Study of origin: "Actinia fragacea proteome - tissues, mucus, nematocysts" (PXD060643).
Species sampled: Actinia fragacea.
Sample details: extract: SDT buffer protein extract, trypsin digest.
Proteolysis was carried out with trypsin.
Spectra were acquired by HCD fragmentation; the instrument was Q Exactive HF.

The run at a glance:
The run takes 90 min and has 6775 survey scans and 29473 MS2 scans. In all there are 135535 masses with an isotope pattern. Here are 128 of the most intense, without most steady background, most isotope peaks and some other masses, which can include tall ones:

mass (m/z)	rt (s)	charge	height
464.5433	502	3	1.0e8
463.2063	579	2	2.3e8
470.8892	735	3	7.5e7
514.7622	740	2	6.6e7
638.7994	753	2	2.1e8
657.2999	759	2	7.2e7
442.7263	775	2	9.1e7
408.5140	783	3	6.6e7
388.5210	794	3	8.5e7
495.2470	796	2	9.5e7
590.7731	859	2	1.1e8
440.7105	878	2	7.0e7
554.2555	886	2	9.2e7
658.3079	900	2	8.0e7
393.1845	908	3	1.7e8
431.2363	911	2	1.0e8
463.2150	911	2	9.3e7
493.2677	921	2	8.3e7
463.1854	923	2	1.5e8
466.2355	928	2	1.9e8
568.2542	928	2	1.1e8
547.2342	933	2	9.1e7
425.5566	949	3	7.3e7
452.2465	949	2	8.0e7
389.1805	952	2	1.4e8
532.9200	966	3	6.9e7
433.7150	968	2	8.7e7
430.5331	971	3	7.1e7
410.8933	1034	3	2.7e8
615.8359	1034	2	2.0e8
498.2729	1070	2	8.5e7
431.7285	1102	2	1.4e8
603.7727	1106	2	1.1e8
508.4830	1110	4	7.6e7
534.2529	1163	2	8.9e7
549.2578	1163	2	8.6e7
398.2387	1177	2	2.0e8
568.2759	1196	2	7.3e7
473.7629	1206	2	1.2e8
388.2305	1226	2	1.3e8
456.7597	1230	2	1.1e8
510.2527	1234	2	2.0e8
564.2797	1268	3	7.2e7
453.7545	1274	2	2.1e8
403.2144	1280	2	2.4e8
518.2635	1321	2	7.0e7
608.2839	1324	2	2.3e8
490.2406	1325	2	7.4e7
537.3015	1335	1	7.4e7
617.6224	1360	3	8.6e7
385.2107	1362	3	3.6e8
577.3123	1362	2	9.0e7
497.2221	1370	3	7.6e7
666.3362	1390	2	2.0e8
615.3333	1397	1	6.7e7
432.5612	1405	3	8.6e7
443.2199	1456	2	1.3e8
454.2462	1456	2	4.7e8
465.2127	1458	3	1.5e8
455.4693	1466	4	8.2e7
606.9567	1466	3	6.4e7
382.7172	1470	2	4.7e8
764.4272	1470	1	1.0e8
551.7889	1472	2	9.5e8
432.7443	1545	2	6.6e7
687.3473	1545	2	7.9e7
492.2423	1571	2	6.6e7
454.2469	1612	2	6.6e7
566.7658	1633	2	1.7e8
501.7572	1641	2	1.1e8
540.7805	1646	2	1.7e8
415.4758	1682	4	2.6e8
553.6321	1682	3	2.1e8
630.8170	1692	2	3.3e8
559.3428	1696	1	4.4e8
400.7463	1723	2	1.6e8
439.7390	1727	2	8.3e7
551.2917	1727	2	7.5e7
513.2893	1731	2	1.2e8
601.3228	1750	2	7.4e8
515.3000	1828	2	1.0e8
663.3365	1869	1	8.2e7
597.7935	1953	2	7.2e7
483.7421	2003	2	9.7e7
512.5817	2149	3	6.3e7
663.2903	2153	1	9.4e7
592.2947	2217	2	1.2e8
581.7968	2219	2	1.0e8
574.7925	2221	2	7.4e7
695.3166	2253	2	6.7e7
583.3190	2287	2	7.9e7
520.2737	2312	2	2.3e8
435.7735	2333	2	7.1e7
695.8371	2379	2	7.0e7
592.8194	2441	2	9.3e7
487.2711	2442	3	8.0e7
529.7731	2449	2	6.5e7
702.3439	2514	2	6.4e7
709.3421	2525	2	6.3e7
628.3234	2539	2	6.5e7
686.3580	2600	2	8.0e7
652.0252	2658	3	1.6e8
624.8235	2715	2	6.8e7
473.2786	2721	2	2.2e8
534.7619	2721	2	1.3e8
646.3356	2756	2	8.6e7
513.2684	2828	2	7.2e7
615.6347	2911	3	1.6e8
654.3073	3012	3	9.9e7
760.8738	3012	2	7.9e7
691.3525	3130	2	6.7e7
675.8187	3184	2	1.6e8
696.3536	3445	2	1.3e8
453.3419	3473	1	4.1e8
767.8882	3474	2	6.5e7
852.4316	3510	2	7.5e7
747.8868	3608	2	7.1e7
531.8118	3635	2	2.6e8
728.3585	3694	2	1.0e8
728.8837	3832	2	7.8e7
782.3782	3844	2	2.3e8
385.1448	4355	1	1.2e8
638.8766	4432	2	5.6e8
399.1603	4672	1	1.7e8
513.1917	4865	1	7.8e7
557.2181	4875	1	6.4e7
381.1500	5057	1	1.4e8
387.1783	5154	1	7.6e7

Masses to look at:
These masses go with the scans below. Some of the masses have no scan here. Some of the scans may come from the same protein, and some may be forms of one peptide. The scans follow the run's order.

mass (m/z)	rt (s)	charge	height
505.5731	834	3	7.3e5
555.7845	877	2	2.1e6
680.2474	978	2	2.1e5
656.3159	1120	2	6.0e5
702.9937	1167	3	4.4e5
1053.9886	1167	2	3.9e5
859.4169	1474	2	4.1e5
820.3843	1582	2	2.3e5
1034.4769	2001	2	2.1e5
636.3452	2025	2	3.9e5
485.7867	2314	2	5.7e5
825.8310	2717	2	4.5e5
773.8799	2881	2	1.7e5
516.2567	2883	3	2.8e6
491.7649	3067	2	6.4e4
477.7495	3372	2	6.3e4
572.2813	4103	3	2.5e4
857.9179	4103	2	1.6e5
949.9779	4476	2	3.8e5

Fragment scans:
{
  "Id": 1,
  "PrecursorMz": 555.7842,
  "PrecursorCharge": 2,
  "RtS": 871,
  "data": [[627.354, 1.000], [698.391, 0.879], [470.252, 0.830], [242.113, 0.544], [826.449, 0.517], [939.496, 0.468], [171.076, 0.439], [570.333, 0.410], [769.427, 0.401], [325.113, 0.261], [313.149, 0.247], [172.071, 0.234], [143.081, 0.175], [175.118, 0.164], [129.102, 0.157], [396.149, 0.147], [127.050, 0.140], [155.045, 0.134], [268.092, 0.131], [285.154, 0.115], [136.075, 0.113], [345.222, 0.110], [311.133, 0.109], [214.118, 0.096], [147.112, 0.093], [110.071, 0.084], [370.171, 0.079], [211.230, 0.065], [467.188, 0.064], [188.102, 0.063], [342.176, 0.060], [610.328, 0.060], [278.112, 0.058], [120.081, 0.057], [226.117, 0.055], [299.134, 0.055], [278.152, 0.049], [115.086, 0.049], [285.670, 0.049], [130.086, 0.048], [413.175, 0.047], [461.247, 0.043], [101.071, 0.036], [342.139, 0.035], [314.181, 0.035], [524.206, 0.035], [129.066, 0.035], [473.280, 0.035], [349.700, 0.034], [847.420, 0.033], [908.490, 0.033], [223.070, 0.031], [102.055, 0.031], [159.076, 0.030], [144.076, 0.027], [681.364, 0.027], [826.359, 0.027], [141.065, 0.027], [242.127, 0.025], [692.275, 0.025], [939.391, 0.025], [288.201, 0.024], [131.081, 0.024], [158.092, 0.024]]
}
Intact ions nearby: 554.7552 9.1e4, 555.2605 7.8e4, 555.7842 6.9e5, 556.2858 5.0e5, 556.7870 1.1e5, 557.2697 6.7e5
Top candidate: GNP(ox)GAAGPQGLR
P(correct): 0.90
Peaks accounted for: 101.071 = imm(Q), 115.086 = internal AA-CO, 129.066 = internal GA, 143.081 = internal AA, 144.076 = a2, 155.045 = b2-NH3, 158.092 = y1-NH3, 171.076 = internal P(ox)G, 172.071 = b2, 175.118 = y1, 226.117 = internal PQ, 242.113 = internal P(ox)GA, 268.092 = b3-NH3, 288.201 = y2, 313.149 = internal P(ox)GAA, 314.181 = y6++, 325.113 = b4-NH3, 342.139 = b4, 345.222 = y3, 349.700 = y7++, 370.171 = internal P(ox)GAAG, 396.149 = b5-NH3, 413.175 = b5, 467.188 = b6-NH3, 470.252 = y10++, 473.280 = y4, 524.206 = b7-NH3, 570.333 = y5, 610.328 = y6-NH3, 627.354 = y6, 681.364 = y7-NH3, 698.391 = y7, 769.427 = y8, 826.449 = y9, 939.496 = y10

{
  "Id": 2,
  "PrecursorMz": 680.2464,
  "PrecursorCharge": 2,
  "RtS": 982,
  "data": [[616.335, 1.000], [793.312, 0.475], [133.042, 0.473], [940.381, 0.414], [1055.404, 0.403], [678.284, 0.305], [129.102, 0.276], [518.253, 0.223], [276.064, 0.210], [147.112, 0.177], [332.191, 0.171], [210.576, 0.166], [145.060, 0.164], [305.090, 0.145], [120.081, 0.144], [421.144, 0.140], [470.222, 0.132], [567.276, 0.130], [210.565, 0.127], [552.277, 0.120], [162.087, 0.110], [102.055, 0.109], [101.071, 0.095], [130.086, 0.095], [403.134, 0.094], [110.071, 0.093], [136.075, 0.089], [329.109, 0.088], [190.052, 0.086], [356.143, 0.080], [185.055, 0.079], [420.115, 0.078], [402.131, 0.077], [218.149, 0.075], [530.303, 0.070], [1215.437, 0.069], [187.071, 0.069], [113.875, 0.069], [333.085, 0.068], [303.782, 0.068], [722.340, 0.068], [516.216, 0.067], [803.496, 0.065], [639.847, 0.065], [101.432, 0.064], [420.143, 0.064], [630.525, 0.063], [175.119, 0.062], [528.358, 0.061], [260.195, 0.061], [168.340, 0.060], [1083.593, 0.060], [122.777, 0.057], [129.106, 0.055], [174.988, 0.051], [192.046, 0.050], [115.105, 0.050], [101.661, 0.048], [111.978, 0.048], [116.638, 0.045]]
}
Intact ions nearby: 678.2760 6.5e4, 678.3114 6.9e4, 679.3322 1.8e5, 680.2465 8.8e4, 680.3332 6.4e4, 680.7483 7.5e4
Top candidate: SGC(cam)N(deam)FDC(cam)GENAK
P(correct): 0.99
Peaks accounted for: 102.055 = imm(E), 120.081 = imm(F), 129.102 = y1-H2O, 130.086 = y1-NH3, 133.042 = imm(C(cam)), 145.060 = b2, 147.112 = y1, 218.149 = y2, 305.090 = b3, 332.191 = y3, 333.085 = internal GC(cam)N(deam), 420.115 = b4, 518.253 = y5, 678.284 = y6, 793.312 = y7, 940.381 = y8, 1055.404 = y9, 1215.437 = y10

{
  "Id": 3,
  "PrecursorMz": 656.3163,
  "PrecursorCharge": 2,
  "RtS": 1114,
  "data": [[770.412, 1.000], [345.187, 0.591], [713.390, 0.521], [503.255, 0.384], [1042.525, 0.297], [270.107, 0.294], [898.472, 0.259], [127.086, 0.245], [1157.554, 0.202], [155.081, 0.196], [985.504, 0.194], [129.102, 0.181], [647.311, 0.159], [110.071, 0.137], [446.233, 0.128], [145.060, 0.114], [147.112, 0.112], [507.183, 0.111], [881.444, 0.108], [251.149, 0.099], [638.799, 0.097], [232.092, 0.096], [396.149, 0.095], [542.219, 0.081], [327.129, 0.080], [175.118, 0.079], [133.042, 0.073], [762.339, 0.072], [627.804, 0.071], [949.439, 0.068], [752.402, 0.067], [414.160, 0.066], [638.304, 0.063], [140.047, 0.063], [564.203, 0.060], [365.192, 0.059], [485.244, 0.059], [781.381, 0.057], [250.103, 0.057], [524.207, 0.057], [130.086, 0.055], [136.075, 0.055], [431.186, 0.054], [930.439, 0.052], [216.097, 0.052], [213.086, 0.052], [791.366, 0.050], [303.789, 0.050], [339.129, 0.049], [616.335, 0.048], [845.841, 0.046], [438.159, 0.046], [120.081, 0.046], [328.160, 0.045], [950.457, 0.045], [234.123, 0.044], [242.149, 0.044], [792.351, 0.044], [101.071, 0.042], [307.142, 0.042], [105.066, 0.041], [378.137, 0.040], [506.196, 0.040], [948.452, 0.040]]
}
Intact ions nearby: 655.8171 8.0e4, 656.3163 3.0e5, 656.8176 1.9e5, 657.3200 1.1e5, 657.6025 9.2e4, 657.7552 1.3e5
Top candidate: GPDGSQGPLGTP(ox)GR
P(correct): 0.75
Peaks accounted for: 101.071 = imm(Q), 127.086 = a2, 145.060 = internal GS, 155.081 = b2, 175.118 = y1, 213.086 = internal PD, 216.097 = internal SQ, 270.107 = b3, 327.129 = b4, 328.160 = y3-NH3, 345.187 = y3, 396.149 = b5-H2O, 414.160 = b5, 446.233 = y4, 485.244 = y5-H2O, 503.255 = y5, 524.207 = b6-H2O, 542.219 = b6, 616.335 = y6, 627.804 = y13++, 647.311 = precursor-H2O++, 713.390 = y7, 752.402 = y8-H2O, 770.412 = y8, 791.366 = b9-H2O, 792.351 = b9-NH3, 881.444 = y9-NH3, 898.472 = y9, 949.439 = b11-H2O, 985.504 = y10, 1042.525 = y11, 1157.554 = y12

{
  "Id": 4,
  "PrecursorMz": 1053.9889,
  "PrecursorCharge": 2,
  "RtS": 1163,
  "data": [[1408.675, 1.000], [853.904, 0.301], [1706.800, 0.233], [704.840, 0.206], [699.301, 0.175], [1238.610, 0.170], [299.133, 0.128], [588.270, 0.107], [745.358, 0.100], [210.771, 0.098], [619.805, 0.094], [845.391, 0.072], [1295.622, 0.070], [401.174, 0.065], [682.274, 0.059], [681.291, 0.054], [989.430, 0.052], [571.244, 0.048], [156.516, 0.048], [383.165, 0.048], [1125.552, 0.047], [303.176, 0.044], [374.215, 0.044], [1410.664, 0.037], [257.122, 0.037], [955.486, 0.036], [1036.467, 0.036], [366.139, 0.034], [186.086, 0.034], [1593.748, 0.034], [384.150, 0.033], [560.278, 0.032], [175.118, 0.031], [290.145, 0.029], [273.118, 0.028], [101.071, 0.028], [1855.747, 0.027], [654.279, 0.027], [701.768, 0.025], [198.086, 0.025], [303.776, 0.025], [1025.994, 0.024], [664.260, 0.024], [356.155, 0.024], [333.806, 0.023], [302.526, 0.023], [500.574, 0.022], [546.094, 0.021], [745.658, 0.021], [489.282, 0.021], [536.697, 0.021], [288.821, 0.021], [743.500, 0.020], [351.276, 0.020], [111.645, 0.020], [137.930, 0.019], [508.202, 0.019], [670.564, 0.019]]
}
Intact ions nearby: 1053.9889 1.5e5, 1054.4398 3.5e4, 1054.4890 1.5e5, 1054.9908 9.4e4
Top candidate: GSAGQP(ox)GQP(ox)GP(ox)P(ox)GPIGGAGEAGAR
P(correct): 0.75
Peaks accounted for: 101.071 = imm(Q), 175.118 = y1, 186.086 = internal GQ, 198.086 = b3-H2O, 257.122 = internal AGQ, 273.118 = b4, 299.133 = internal GQP(ox), 303.176 = y3, 356.155 = internal GQP(ox)G, 374.215 = y4, 383.165 = b5-H2O, 384.150 = b5-NH3, 401.174 = b5, 560.278 = y6, 571.244 = b7, 619.805 = y14++, 681.291 = b8-H2O, 682.274 = b8-NH3, 699.301 = b8, 704.840 = y16++, 745.358 = y9, 845.391 = y19-NH3++, 853.904 = y19++, 955.486 = y11, 1125.552 = y13, 1238.610 = y14, 1295.622 = y15, 1408.675 = y16, 1593.748 = y18, 1706.800 = y19

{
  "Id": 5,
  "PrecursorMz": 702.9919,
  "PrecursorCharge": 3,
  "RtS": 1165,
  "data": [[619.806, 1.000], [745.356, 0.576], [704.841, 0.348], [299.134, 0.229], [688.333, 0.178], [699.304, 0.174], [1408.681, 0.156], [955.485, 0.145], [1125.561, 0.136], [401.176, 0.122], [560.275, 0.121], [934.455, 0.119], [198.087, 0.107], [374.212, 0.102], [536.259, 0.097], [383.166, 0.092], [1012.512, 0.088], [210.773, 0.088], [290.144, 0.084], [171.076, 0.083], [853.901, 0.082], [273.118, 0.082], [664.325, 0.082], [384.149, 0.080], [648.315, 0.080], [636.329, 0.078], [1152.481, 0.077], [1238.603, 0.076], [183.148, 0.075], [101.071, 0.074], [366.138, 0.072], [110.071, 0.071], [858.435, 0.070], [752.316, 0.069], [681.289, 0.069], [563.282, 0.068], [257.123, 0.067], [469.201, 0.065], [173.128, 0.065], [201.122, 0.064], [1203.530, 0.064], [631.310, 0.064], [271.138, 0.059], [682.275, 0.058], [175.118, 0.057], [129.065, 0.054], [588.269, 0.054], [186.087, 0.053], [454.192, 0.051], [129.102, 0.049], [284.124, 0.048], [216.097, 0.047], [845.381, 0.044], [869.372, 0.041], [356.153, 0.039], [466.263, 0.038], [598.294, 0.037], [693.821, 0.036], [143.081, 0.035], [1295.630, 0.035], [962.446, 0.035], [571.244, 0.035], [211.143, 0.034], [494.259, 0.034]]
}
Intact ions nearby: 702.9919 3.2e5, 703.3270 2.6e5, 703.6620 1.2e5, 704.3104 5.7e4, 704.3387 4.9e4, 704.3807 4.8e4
Top candidate: GSAGQP(ox)GQP(ox)GP(ox)P(ox)GPIGGAGEAGAR
P(correct): 0.40
Peaks accounted for: 101.071 = imm(Q), 129.065 = internal AG, 143.081 = internal P(ox)G-CO, 171.076 = internal P(ox)G, 175.118 = y1, 183.148 = internal PI-CO, 186.087 = internal GQ, 198.087 = b3-H2O, 211.143 = internal PI, 216.097 = b3, 257.123 = internal AGQ, 273.118 = b4, 284.124 = internal P(ox)GP(ox), 299.134 = internal GQP(ox), 356.153 = internal GQP(ox)G, 374.212 = y4, 383.166 = b5-H2O, 384.149 = b5-NH3, 401.176 = b5, 454.192 = internal P(ox)GP(ox)P(ox)G, 469.201 = internal P(ox)GQP(ox)G, 494.259 = internal P(ox)P(ox)GPI, 560.275 = y6, 563.282 = y13++, 571.244 = b7, 619.806 = y14++, 631.310 = y7, 648.315 = y15++, 681.289 = b8-H2O, 682.275 = b8-NH3, 688.333 = y8, 699.304 = b8, 704.841 = y16++, 745.356 = y9, 845.381 = y19-NH3++, 853.901 = y19++, 858.435 = y10, 869.372 = b10, 955.485 = y11, 1012.512 = y12, 1125.561 = y13, 1152.481 = b13, 1238.603 = y14, 1295.630 = y15, 1408.681 = y16

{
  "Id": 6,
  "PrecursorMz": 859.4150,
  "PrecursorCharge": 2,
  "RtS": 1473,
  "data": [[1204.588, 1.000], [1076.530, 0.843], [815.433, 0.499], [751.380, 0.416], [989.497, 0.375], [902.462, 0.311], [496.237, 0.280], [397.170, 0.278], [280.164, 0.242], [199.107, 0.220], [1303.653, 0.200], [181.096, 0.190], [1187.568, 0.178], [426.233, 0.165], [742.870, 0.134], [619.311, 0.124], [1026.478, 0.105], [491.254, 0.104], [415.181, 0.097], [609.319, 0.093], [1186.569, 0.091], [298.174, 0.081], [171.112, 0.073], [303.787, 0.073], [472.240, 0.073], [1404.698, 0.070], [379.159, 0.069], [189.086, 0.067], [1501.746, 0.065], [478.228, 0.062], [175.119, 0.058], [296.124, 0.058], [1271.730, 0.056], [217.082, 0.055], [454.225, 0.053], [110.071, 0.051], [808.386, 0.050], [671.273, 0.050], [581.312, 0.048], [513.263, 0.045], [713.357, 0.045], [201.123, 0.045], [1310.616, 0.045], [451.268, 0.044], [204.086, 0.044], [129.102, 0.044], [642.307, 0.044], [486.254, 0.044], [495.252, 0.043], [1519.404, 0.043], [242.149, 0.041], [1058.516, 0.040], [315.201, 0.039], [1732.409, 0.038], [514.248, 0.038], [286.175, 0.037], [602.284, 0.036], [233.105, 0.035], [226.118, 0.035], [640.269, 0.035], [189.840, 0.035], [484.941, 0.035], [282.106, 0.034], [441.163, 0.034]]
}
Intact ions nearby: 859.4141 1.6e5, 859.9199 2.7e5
Top candidate: DTPTVQSSSPVQNTTR
P(correct): 0.99
Peaks accounted for: 171.112 = internal TP-CO, 175.119 = y1, 181.096 = internal TP-H2O, 189.086 = a2, 199.107 = internal TP, 201.123 = internal TV, 217.082 = b2, 280.164 = internal PTV-H2O, 296.124 = b3-H2O, 298.174 = internal PTV, 397.170 = b4-H2O, 415.181 = b4, 426.233 = internal PTVQ, 486.254 = a5, 491.254 = y4, 495.252 = y9++, 496.237 = b5-H2O, 513.263 = internal PTVQS, 514.248 = b5, 602.284 = y5-NH3, 619.311 = y5, 642.307 = b6, 742.870 = y14-NH3++, 751.380 = y14++, 815.433 = y7, 902.462 = y8, 989.497 = y9, 1058.516 = y10-H2O, 1076.530 = y10, 1186.569 = y11-H2O, 1187.568 = y11-NH3, 1204.588 = y11, 1303.653 = y12, 1404.698 = y13, 1501.746 = y14

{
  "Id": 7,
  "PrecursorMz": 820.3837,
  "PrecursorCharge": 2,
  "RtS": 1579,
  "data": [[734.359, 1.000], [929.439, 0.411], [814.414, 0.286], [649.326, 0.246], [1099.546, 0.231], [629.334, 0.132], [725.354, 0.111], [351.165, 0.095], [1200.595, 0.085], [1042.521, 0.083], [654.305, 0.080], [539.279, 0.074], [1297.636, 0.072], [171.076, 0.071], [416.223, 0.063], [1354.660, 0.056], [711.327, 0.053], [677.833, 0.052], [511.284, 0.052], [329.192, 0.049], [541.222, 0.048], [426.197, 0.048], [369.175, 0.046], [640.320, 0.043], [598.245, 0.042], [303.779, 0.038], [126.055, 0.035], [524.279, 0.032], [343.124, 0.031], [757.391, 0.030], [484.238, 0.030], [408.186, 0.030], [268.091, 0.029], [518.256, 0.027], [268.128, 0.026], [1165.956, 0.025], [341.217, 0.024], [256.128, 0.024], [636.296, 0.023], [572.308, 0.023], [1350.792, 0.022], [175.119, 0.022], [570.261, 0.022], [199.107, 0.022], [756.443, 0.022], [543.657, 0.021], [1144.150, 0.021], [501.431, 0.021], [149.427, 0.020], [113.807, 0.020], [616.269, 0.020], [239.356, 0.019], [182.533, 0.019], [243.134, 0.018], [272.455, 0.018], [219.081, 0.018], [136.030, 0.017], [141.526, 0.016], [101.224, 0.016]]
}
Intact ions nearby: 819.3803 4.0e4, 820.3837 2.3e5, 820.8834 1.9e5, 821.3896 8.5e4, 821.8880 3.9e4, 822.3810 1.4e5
Top candidate: GDP(ox)GPTGIDGQGGVAGP(ox)R
P(correct): 0.75
Peaks accounted for: 171.076 = internal P(ox)G, 175.119 = y1, 199.107 = internal PT, 256.128 = internal GPT, 268.091 = b3-H2O, 268.128 = internal P(ox)GP, 343.124 = b4, 369.175 = internal P(ox)GPT, 416.223 = y4, 426.197 = internal P(ox)GPTG, 484.238 = internal PTGID, 539.279 = internal P(ox)GPTGI, 541.222 = b6, 572.308 = y6, 598.245 = b7, 629.334 = y7, 640.320 = y14-H2O++, 649.326 = y14++, 677.833 = y15++, 711.327 = b8, 725.354 = y16-H2O++, 734.359 = y16++, 757.391 = y8, 814.414 = y9, 929.439 = y10, 1042.521 = y11, 1099.546 = y12, 1200.595 = y13, 1297.636 = y14, 1354.660 = y15

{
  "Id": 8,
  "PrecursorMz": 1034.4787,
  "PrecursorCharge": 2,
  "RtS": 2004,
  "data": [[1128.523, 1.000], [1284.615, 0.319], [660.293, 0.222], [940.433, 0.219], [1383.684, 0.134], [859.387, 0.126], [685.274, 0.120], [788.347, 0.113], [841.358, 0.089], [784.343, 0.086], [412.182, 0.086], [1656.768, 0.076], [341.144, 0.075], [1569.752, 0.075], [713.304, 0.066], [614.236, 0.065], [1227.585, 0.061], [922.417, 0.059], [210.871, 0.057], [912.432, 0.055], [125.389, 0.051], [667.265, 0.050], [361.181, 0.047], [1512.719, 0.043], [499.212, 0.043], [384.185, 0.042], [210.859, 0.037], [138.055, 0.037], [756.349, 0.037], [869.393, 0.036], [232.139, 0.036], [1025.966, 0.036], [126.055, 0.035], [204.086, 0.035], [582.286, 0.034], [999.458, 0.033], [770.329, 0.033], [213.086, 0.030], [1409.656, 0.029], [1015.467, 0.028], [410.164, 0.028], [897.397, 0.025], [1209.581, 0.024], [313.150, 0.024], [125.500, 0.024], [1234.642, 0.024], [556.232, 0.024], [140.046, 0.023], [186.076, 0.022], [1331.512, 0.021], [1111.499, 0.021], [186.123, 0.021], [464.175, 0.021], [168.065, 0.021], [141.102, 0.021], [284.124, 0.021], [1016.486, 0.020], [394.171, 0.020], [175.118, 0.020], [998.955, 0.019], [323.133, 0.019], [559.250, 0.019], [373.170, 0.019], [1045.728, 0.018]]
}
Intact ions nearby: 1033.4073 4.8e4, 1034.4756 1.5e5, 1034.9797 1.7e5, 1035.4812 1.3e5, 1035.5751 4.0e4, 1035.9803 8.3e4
Top candidate: APDGASGEVGVP(ox)GVAGAP(ox)GEEGR
P(correct): 0.75
Peaks accounted for: 141.102 = a2, 175.118 = y1, 213.086 = internal PD, 232.139 = y2, 284.124 = b3, 313.150 = a4, 323.133 = b4-H2O, 341.144 = b4, 361.181 = y3, 373.170 = internal SGEV, 384.185 = a5, 394.171 = b5-H2O, 412.182 = b5, 499.212 = b6, 556.232 = b7, 660.293 = y6, 667.265 = b8-H2O, 685.274 = b8, 756.349 = a9, 770.329 = y8-H2O, 784.343 = b9, 788.347 = y8, 841.358 = b10, 859.387 = y9, 912.432 = a11, 922.417 = b11-H2O, 940.433 = b11, 998.955 = y22++, 999.458 = y22++ isotope, 1015.467 = y11, 1025.966 = precursor-NH3++, 1111.499 = y12-NH3, 1128.523 = y12, 1209.581 = b14, 1227.585 = y13, 1284.615 = y14, 1383.684 = y15, 1512.719 = y16, 1569.752 = y17, 1656.768 = y18

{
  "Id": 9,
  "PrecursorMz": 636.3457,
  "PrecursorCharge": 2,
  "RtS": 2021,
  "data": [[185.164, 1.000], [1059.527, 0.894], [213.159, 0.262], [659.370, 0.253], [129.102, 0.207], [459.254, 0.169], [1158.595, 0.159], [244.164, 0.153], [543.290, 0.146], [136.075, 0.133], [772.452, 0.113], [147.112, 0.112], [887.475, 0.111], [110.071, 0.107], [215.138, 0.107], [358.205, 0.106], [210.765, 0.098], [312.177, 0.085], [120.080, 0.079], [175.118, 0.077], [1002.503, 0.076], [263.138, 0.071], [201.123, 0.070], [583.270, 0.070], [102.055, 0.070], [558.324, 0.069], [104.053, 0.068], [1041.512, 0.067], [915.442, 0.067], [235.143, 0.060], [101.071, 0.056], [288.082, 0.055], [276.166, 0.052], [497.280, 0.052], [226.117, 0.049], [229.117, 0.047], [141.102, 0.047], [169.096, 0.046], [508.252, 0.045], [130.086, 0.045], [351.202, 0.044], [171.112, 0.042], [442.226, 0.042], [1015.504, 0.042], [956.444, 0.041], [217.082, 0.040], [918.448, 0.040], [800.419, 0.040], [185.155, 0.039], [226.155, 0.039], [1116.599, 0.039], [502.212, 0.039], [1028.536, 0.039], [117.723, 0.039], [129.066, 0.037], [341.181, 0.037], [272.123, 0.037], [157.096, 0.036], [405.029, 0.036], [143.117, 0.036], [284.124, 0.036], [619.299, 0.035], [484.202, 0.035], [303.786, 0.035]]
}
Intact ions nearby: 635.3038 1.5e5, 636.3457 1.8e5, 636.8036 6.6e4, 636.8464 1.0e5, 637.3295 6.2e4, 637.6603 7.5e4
Top candidate: IVGDDLTVTNPK
P(correct): 0.99
Peaks accounted for: 129.102 = y1-H2O, 130.086 = y1-NH3, 147.112 = y1, 157.096 = internal VG, 185.164 = a2, 201.123 = internal TV, 213.159 = b2, 215.138 = internal LT, 226.155 = y2-H2O, 229.117 = internal DL, 244.164 = y2, 272.123 = internal VGD, 288.082 = internal GDD, 341.181 = y3-NH3, 358.205 = y3, 442.226 = y4-NH3, 459.254 = y4, 558.324 = y5, 659.370 = y6, 772.452 = y7, 887.475 = y8, 1002.503 = y9, 1041.512 = y10-H2O, 1059.527 = y10, 1158.595 = y11

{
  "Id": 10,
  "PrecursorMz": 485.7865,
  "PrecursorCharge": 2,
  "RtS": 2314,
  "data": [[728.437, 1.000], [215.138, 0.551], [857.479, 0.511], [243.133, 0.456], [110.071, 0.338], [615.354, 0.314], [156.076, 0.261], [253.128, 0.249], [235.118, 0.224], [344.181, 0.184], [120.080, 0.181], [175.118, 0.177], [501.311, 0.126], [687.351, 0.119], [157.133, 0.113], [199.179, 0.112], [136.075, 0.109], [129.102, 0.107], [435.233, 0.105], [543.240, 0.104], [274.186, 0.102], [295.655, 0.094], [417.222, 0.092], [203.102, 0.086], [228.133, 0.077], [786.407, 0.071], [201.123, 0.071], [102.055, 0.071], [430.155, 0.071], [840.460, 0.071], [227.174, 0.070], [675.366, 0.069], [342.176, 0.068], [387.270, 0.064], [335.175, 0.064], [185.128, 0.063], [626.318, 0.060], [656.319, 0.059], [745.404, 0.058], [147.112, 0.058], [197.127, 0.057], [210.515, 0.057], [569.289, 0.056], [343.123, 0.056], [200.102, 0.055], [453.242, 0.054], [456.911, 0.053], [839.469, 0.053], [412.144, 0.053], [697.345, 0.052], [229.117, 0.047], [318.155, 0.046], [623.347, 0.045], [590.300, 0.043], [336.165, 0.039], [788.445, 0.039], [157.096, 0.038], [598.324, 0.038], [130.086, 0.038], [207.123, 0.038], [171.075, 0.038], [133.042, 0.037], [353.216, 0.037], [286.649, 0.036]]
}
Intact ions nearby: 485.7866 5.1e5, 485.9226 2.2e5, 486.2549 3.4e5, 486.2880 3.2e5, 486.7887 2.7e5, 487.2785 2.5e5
Top candidate: IELNNIVR
P(correct): 0.99
Peaks accounted for: 102.055 = imm(E), 175.118 = y1, 215.138 = a2, 228.133 = internal LN, 243.133 = b2, 274.186 = y2, 342.176 = internal LNN, 387.270 = y3, 501.311 = y4, 598.324 = y5-NH3, 615.354 = y5, 728.437 = y6, 839.469 = y7-H2O, 840.460 = y7-NH3, 857.479 = y7

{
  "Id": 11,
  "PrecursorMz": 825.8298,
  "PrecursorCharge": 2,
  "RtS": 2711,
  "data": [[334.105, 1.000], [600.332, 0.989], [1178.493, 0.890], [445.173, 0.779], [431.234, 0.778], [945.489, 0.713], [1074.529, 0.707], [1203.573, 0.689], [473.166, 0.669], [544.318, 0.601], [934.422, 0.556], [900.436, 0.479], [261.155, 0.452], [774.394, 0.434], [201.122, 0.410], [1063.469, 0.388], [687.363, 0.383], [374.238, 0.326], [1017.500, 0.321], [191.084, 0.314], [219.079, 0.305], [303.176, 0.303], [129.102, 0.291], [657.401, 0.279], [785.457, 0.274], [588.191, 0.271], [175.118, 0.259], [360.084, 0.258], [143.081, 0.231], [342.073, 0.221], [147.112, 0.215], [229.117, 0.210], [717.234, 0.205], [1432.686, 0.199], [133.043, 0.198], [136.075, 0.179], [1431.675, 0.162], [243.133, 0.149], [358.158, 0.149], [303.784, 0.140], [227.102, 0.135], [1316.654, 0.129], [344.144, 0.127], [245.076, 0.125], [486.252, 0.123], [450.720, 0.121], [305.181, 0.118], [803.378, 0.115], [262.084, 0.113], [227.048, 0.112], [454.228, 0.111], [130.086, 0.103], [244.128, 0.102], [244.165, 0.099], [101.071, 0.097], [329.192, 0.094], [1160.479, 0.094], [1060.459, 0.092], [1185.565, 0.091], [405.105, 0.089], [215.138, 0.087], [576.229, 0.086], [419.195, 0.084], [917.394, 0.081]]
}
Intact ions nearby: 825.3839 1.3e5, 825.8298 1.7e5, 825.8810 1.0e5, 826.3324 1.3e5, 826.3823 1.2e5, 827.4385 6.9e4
Top candidate: C(pyrocam)TDIDEC(cam)SSPELNK
P(correct): 0.75
Peaks accounted for: 129.102 = y1-H2O, 130.086 = y1-NH3, 133.043 = imm(C(cam)), 147.112 = y1, 227.048 = b2-H2O, 244.128 = y2-NH3, 261.155 = y2, 342.073 = b3-H2O, 344.144 = internal DID, 358.158 = internal IDE, 360.084 = b3, 374.238 = y3, 405.105 = internal DEC(cam), 445.173 = a4, 454.228 = internal PELN, 473.166 = b4, 486.252 = y4-NH3, 588.191 = b5, 600.332 = y5, 687.363 = y6, 717.234 = b6, 774.394 = y7, 917.394 = y8-NH3, 934.422 = y8, 1063.469 = y9, 1160.479 = y10-H2O, 1178.493 = y10

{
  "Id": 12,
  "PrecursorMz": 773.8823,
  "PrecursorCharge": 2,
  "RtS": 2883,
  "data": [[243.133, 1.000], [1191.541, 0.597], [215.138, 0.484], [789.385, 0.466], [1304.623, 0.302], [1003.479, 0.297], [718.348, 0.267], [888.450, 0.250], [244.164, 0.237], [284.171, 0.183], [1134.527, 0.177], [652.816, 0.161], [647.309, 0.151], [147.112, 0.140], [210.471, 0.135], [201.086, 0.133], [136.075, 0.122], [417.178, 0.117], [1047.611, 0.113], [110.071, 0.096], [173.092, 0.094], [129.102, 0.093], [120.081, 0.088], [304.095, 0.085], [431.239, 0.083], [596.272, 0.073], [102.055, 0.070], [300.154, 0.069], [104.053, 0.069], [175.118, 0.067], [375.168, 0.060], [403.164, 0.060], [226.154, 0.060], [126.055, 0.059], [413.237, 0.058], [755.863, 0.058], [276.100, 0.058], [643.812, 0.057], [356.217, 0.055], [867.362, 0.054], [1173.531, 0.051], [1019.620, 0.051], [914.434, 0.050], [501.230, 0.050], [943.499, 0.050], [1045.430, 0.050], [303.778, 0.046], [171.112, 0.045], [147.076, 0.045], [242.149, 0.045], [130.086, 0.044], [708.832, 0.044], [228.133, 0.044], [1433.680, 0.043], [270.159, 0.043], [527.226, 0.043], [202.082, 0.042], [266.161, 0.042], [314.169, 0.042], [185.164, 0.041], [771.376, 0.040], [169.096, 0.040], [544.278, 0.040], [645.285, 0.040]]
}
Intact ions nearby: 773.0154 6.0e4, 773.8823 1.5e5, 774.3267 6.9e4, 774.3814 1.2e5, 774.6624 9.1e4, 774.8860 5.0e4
Top candidate: IEIGMDVAASEFHK
P(correct): 0.99
Peaks accounted for: 102.055 = imm(E), 104.053 = imm(M), 110.071 = imm(H), 120.081 = imm(F), 129.102 = y1-H2O, 130.086 = y1-NH3, 147.112 = y1, 171.112 = internal IG, 215.138 = a2, 242.149 = internal VAA, 243.133 = b2, 266.161 = y2-H2O, 284.171 = y2, 300.154 = internal EIG, 304.095 = internal GMD, 356.217 = b3, 403.164 = internal GMDV, 413.237 = b4, 417.178 = internal IGMD, 431.239 = y3, 544.278 = b5, 596.272 = y11++, 643.812 = y12-H2O++, 647.309 = y5, 652.816 = y12++, 718.348 = y6, 771.376 = y7-H2O, 789.385 = y7, 888.450 = y8, 1003.479 = y9, 1134.527 = y10, 1173.531 = y11-H2O, 1191.541 = y11, 1304.623 = y12, 1433.680 = y13

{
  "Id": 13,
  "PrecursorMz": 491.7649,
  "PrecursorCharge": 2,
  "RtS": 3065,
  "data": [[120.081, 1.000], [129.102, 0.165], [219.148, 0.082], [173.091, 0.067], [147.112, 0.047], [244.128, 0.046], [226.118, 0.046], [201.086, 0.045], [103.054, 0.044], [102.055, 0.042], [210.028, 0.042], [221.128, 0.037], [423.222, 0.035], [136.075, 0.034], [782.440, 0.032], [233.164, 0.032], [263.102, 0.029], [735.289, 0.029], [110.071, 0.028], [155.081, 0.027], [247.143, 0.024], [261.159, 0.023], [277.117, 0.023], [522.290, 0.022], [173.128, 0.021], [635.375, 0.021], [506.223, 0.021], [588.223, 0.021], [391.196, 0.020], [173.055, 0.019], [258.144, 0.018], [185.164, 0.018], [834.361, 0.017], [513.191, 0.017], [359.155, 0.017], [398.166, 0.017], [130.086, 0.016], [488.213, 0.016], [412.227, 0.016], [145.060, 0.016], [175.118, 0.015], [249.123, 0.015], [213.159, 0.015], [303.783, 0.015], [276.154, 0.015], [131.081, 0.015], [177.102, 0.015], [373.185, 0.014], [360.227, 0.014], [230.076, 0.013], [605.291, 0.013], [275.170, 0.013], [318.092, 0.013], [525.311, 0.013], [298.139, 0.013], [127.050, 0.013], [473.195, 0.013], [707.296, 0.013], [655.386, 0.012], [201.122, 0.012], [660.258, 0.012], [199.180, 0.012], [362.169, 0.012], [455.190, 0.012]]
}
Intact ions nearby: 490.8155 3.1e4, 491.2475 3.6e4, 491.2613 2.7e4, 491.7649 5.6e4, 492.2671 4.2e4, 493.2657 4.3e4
Top candidate: AEFLVFEK
P(correct): 0.95
Peaks accounted for: 102.055 = imm(E), 120.081 = imm(F), 129.102 = y1-H2O, 130.086 = y1-NH3, 147.112 = y1, 173.091 = a2, 185.164 = internal LV-CO, 201.086 = b2, 213.159 = internal LV, 219.148 = internal VF-CO, 233.164 = internal FL-CO, 247.143 = internal VF, 249.123 = internal EF-CO, 258.144 = y2-H2O, 261.159 = internal FL, 276.154 = y2, 277.117 = internal EF, 360.227 = internal FLV, 423.222 = y3, 522.290 = y4, 635.375 = y5, 782.440 = y6

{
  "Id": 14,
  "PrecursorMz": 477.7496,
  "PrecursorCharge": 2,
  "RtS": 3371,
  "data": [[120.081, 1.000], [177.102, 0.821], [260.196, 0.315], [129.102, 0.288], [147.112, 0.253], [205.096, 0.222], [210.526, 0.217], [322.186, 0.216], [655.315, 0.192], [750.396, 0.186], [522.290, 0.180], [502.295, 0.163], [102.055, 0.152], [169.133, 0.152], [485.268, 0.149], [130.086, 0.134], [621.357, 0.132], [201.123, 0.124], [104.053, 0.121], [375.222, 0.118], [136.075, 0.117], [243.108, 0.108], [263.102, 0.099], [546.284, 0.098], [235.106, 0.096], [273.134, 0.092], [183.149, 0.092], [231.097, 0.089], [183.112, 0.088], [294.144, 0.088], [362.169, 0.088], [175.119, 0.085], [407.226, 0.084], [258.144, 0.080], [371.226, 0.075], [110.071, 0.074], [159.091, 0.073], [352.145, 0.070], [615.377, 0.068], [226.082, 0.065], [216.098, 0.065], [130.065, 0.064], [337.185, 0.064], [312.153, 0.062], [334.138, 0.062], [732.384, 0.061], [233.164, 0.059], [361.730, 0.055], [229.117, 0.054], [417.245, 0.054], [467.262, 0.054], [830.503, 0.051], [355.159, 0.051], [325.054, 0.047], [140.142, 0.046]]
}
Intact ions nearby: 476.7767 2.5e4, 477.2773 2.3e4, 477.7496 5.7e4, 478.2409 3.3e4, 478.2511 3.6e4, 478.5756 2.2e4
Top candidate: GFEVFDLK
P(correct): 0.99
Peaks accounted for: 102.055 = imm(E), 120.081 = imm(F), 129.102 = y1-H2O, 130.086 = y1-NH3, 147.112 = y1, 177.102 = a2, 201.123 = internal EV-CO, 205.096 = b2, 229.117 = internal EV, 235.106 = internal FD-CO, 260.196 = y2, 263.102 = internal FD, 334.138 = b3, 362.169 = internal VFD, 375.222 = y3, 522.290 = y4, 621.357 = y5, 732.384 = y6-H2O, 750.396 = y6

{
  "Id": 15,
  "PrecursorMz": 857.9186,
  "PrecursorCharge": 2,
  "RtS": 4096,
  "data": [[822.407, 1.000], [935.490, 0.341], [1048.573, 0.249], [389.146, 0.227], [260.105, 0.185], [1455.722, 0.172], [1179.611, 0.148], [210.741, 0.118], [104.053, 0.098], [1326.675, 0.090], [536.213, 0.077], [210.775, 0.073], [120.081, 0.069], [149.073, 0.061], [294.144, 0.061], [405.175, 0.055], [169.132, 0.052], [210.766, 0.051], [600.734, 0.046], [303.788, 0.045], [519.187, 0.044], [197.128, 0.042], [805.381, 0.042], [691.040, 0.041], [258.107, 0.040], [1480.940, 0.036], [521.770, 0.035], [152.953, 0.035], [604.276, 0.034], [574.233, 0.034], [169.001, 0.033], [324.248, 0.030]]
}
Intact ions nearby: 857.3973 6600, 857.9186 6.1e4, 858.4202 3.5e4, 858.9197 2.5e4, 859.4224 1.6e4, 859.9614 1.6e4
Top candidate: MQEFMLLPTGASSFR
P(correct): 0.90
Peaks accounted for: 104.053 = imm(M), 120.081 = imm(F), 258.107 = internal QE, 260.105 = b2, 389.146 = b3, 405.175 = internal QEF, 519.187 = b4-NH3, 536.213 = b4, 805.381 = y8-NH3, 822.407 = y8, 935.490 = y9, 1048.573 = y10, 1179.611 = y11, 1326.675 = y12, 1455.722 = y13

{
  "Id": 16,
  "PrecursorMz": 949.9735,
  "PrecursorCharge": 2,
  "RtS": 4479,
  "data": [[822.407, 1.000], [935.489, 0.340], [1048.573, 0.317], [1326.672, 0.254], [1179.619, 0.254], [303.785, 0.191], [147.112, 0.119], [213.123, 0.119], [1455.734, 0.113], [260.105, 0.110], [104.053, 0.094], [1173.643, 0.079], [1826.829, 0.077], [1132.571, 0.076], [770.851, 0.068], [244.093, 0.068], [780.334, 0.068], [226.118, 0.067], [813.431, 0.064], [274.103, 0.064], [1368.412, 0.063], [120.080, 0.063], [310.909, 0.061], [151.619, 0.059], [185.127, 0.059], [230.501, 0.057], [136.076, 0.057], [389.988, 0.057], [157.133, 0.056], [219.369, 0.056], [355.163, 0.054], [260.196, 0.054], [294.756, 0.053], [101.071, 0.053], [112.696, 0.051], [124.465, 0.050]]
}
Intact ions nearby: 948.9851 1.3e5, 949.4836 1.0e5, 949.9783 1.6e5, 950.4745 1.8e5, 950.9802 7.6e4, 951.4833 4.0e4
Relative to scan 15, the neutral mass is about 184.11 Da heavier. Shared peaks include scan 15's y8, y9, y10, y11, y12 and y13.
Top candidate: LAMQEFMLLPTGASSFR
P(correct): 0.90
Peaks accounted for: 101.071 = imm(Q), 104.053 = imm(M), 120.080 = imm(F), 157.133 = a2, 185.127 = b2, 260.105 = internal MQ, 822.407 = y8, 935.489 = y9, 1048.573 = y10, 1179.619 = y11, 1326.672 = y12, 1455.734 = y13

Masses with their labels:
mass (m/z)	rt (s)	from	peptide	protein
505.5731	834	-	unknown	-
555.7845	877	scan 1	GNP(ox)GAAGPQGLR	Collagen alpha-1(I) chain-like (A0A6P8I0K1)
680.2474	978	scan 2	SGC(cam)N(deam)FDC(cam)GENAK	Uncharacterized protein LOC116295652 (A0A6P8I3K2)
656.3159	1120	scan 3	GPDGSQGPLGTP(ox)GR (uncertain)	Collagen alpha-1(I) chain-like (A0A6P8I0K1), if the peptide is right
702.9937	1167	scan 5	GSAGQP(ox)GQP(ox)GP(ox)P(ox)GPIGGAGEAGAR (only a guess)	Collagen alpha-1(I) chain-like (A0A6P8I0K1), if the peptide is right
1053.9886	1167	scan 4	GSAGQP(ox)GQP(ox)GP(ox)P(ox)GPIGGAGEAGAR (uncertain)	Collagen alpha-1(I) chain-like (A0A6P8I0K1), if the peptide is right
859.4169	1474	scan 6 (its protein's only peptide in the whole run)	DTPTVQSSSPVQNTTR	Arf-GAP domain and FG repeat-containing protein 1-like (A0A6P8IRM5) (rests on one peptide)
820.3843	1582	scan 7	GDP(ox)GPTGIDGQGGVAGP(ox)R (uncertain)	Collagen alpha-1(I) chain-like (A0A6P8I0K1), if the peptide is right
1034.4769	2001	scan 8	APDGASGEVGVP(ox)GVAGAP(ox)GEEGR (uncertain)	Collagen alpha-1(I) chain-like (A0A6P8I0K1), if the peptide is right
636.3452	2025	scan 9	IVGDDLTVTNPK	Enolase (A0A6P8I1G4)
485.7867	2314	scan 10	IELNNIVR	Uncharacterized protein LOC116301202 (A0A6P8IGY1)
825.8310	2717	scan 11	C(pyrocam)TDIDEC(cam)SSPELNK (uncertain)	Uncharacterized protein LOC116295652 (A0A6P8I3K2), if the peptide is right
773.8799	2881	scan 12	IEIGMDVAASEFHK	Enolase (A0A6P8I1G4)
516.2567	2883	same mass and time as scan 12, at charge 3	IEIGMDVAASEFHK	Enolase (A0A6P8I1G4)
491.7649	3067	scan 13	AEFLVFEK	Uncharacterized protein LOC116291958 (A0A6P8HF54)
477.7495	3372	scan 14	GFEVFDLK	Uncharacterized protein LOC116291958 (A0A6P8HF54)
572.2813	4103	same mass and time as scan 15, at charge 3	MQEFMLLPTGASSFR	Enolase (A0A6P8I1G4)
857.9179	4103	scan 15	MQEFMLLPTGASSFR	Enolase (A0A6P8I1G4)
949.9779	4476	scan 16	LAMQEFMLLPTGASSFR	Enolase (A0A6P8I1G4)

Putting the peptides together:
- Scans 9, 12, 15 and 16: 4 peptides of Enolase (LOC116297526, A0A6P8I1G4, Actinia tenebrosa). These scans cover residues 209-225, 286-299 and 362-373 of its 480 residues.
- Scans 13 and 14: 2 peptides of Uncharacterized protein LOC116291958 (LOC116291958, A0A6P8HF54, Actinia tenebrosa). These scans cover residues 67-74 and 76-83 of its 1076 residues.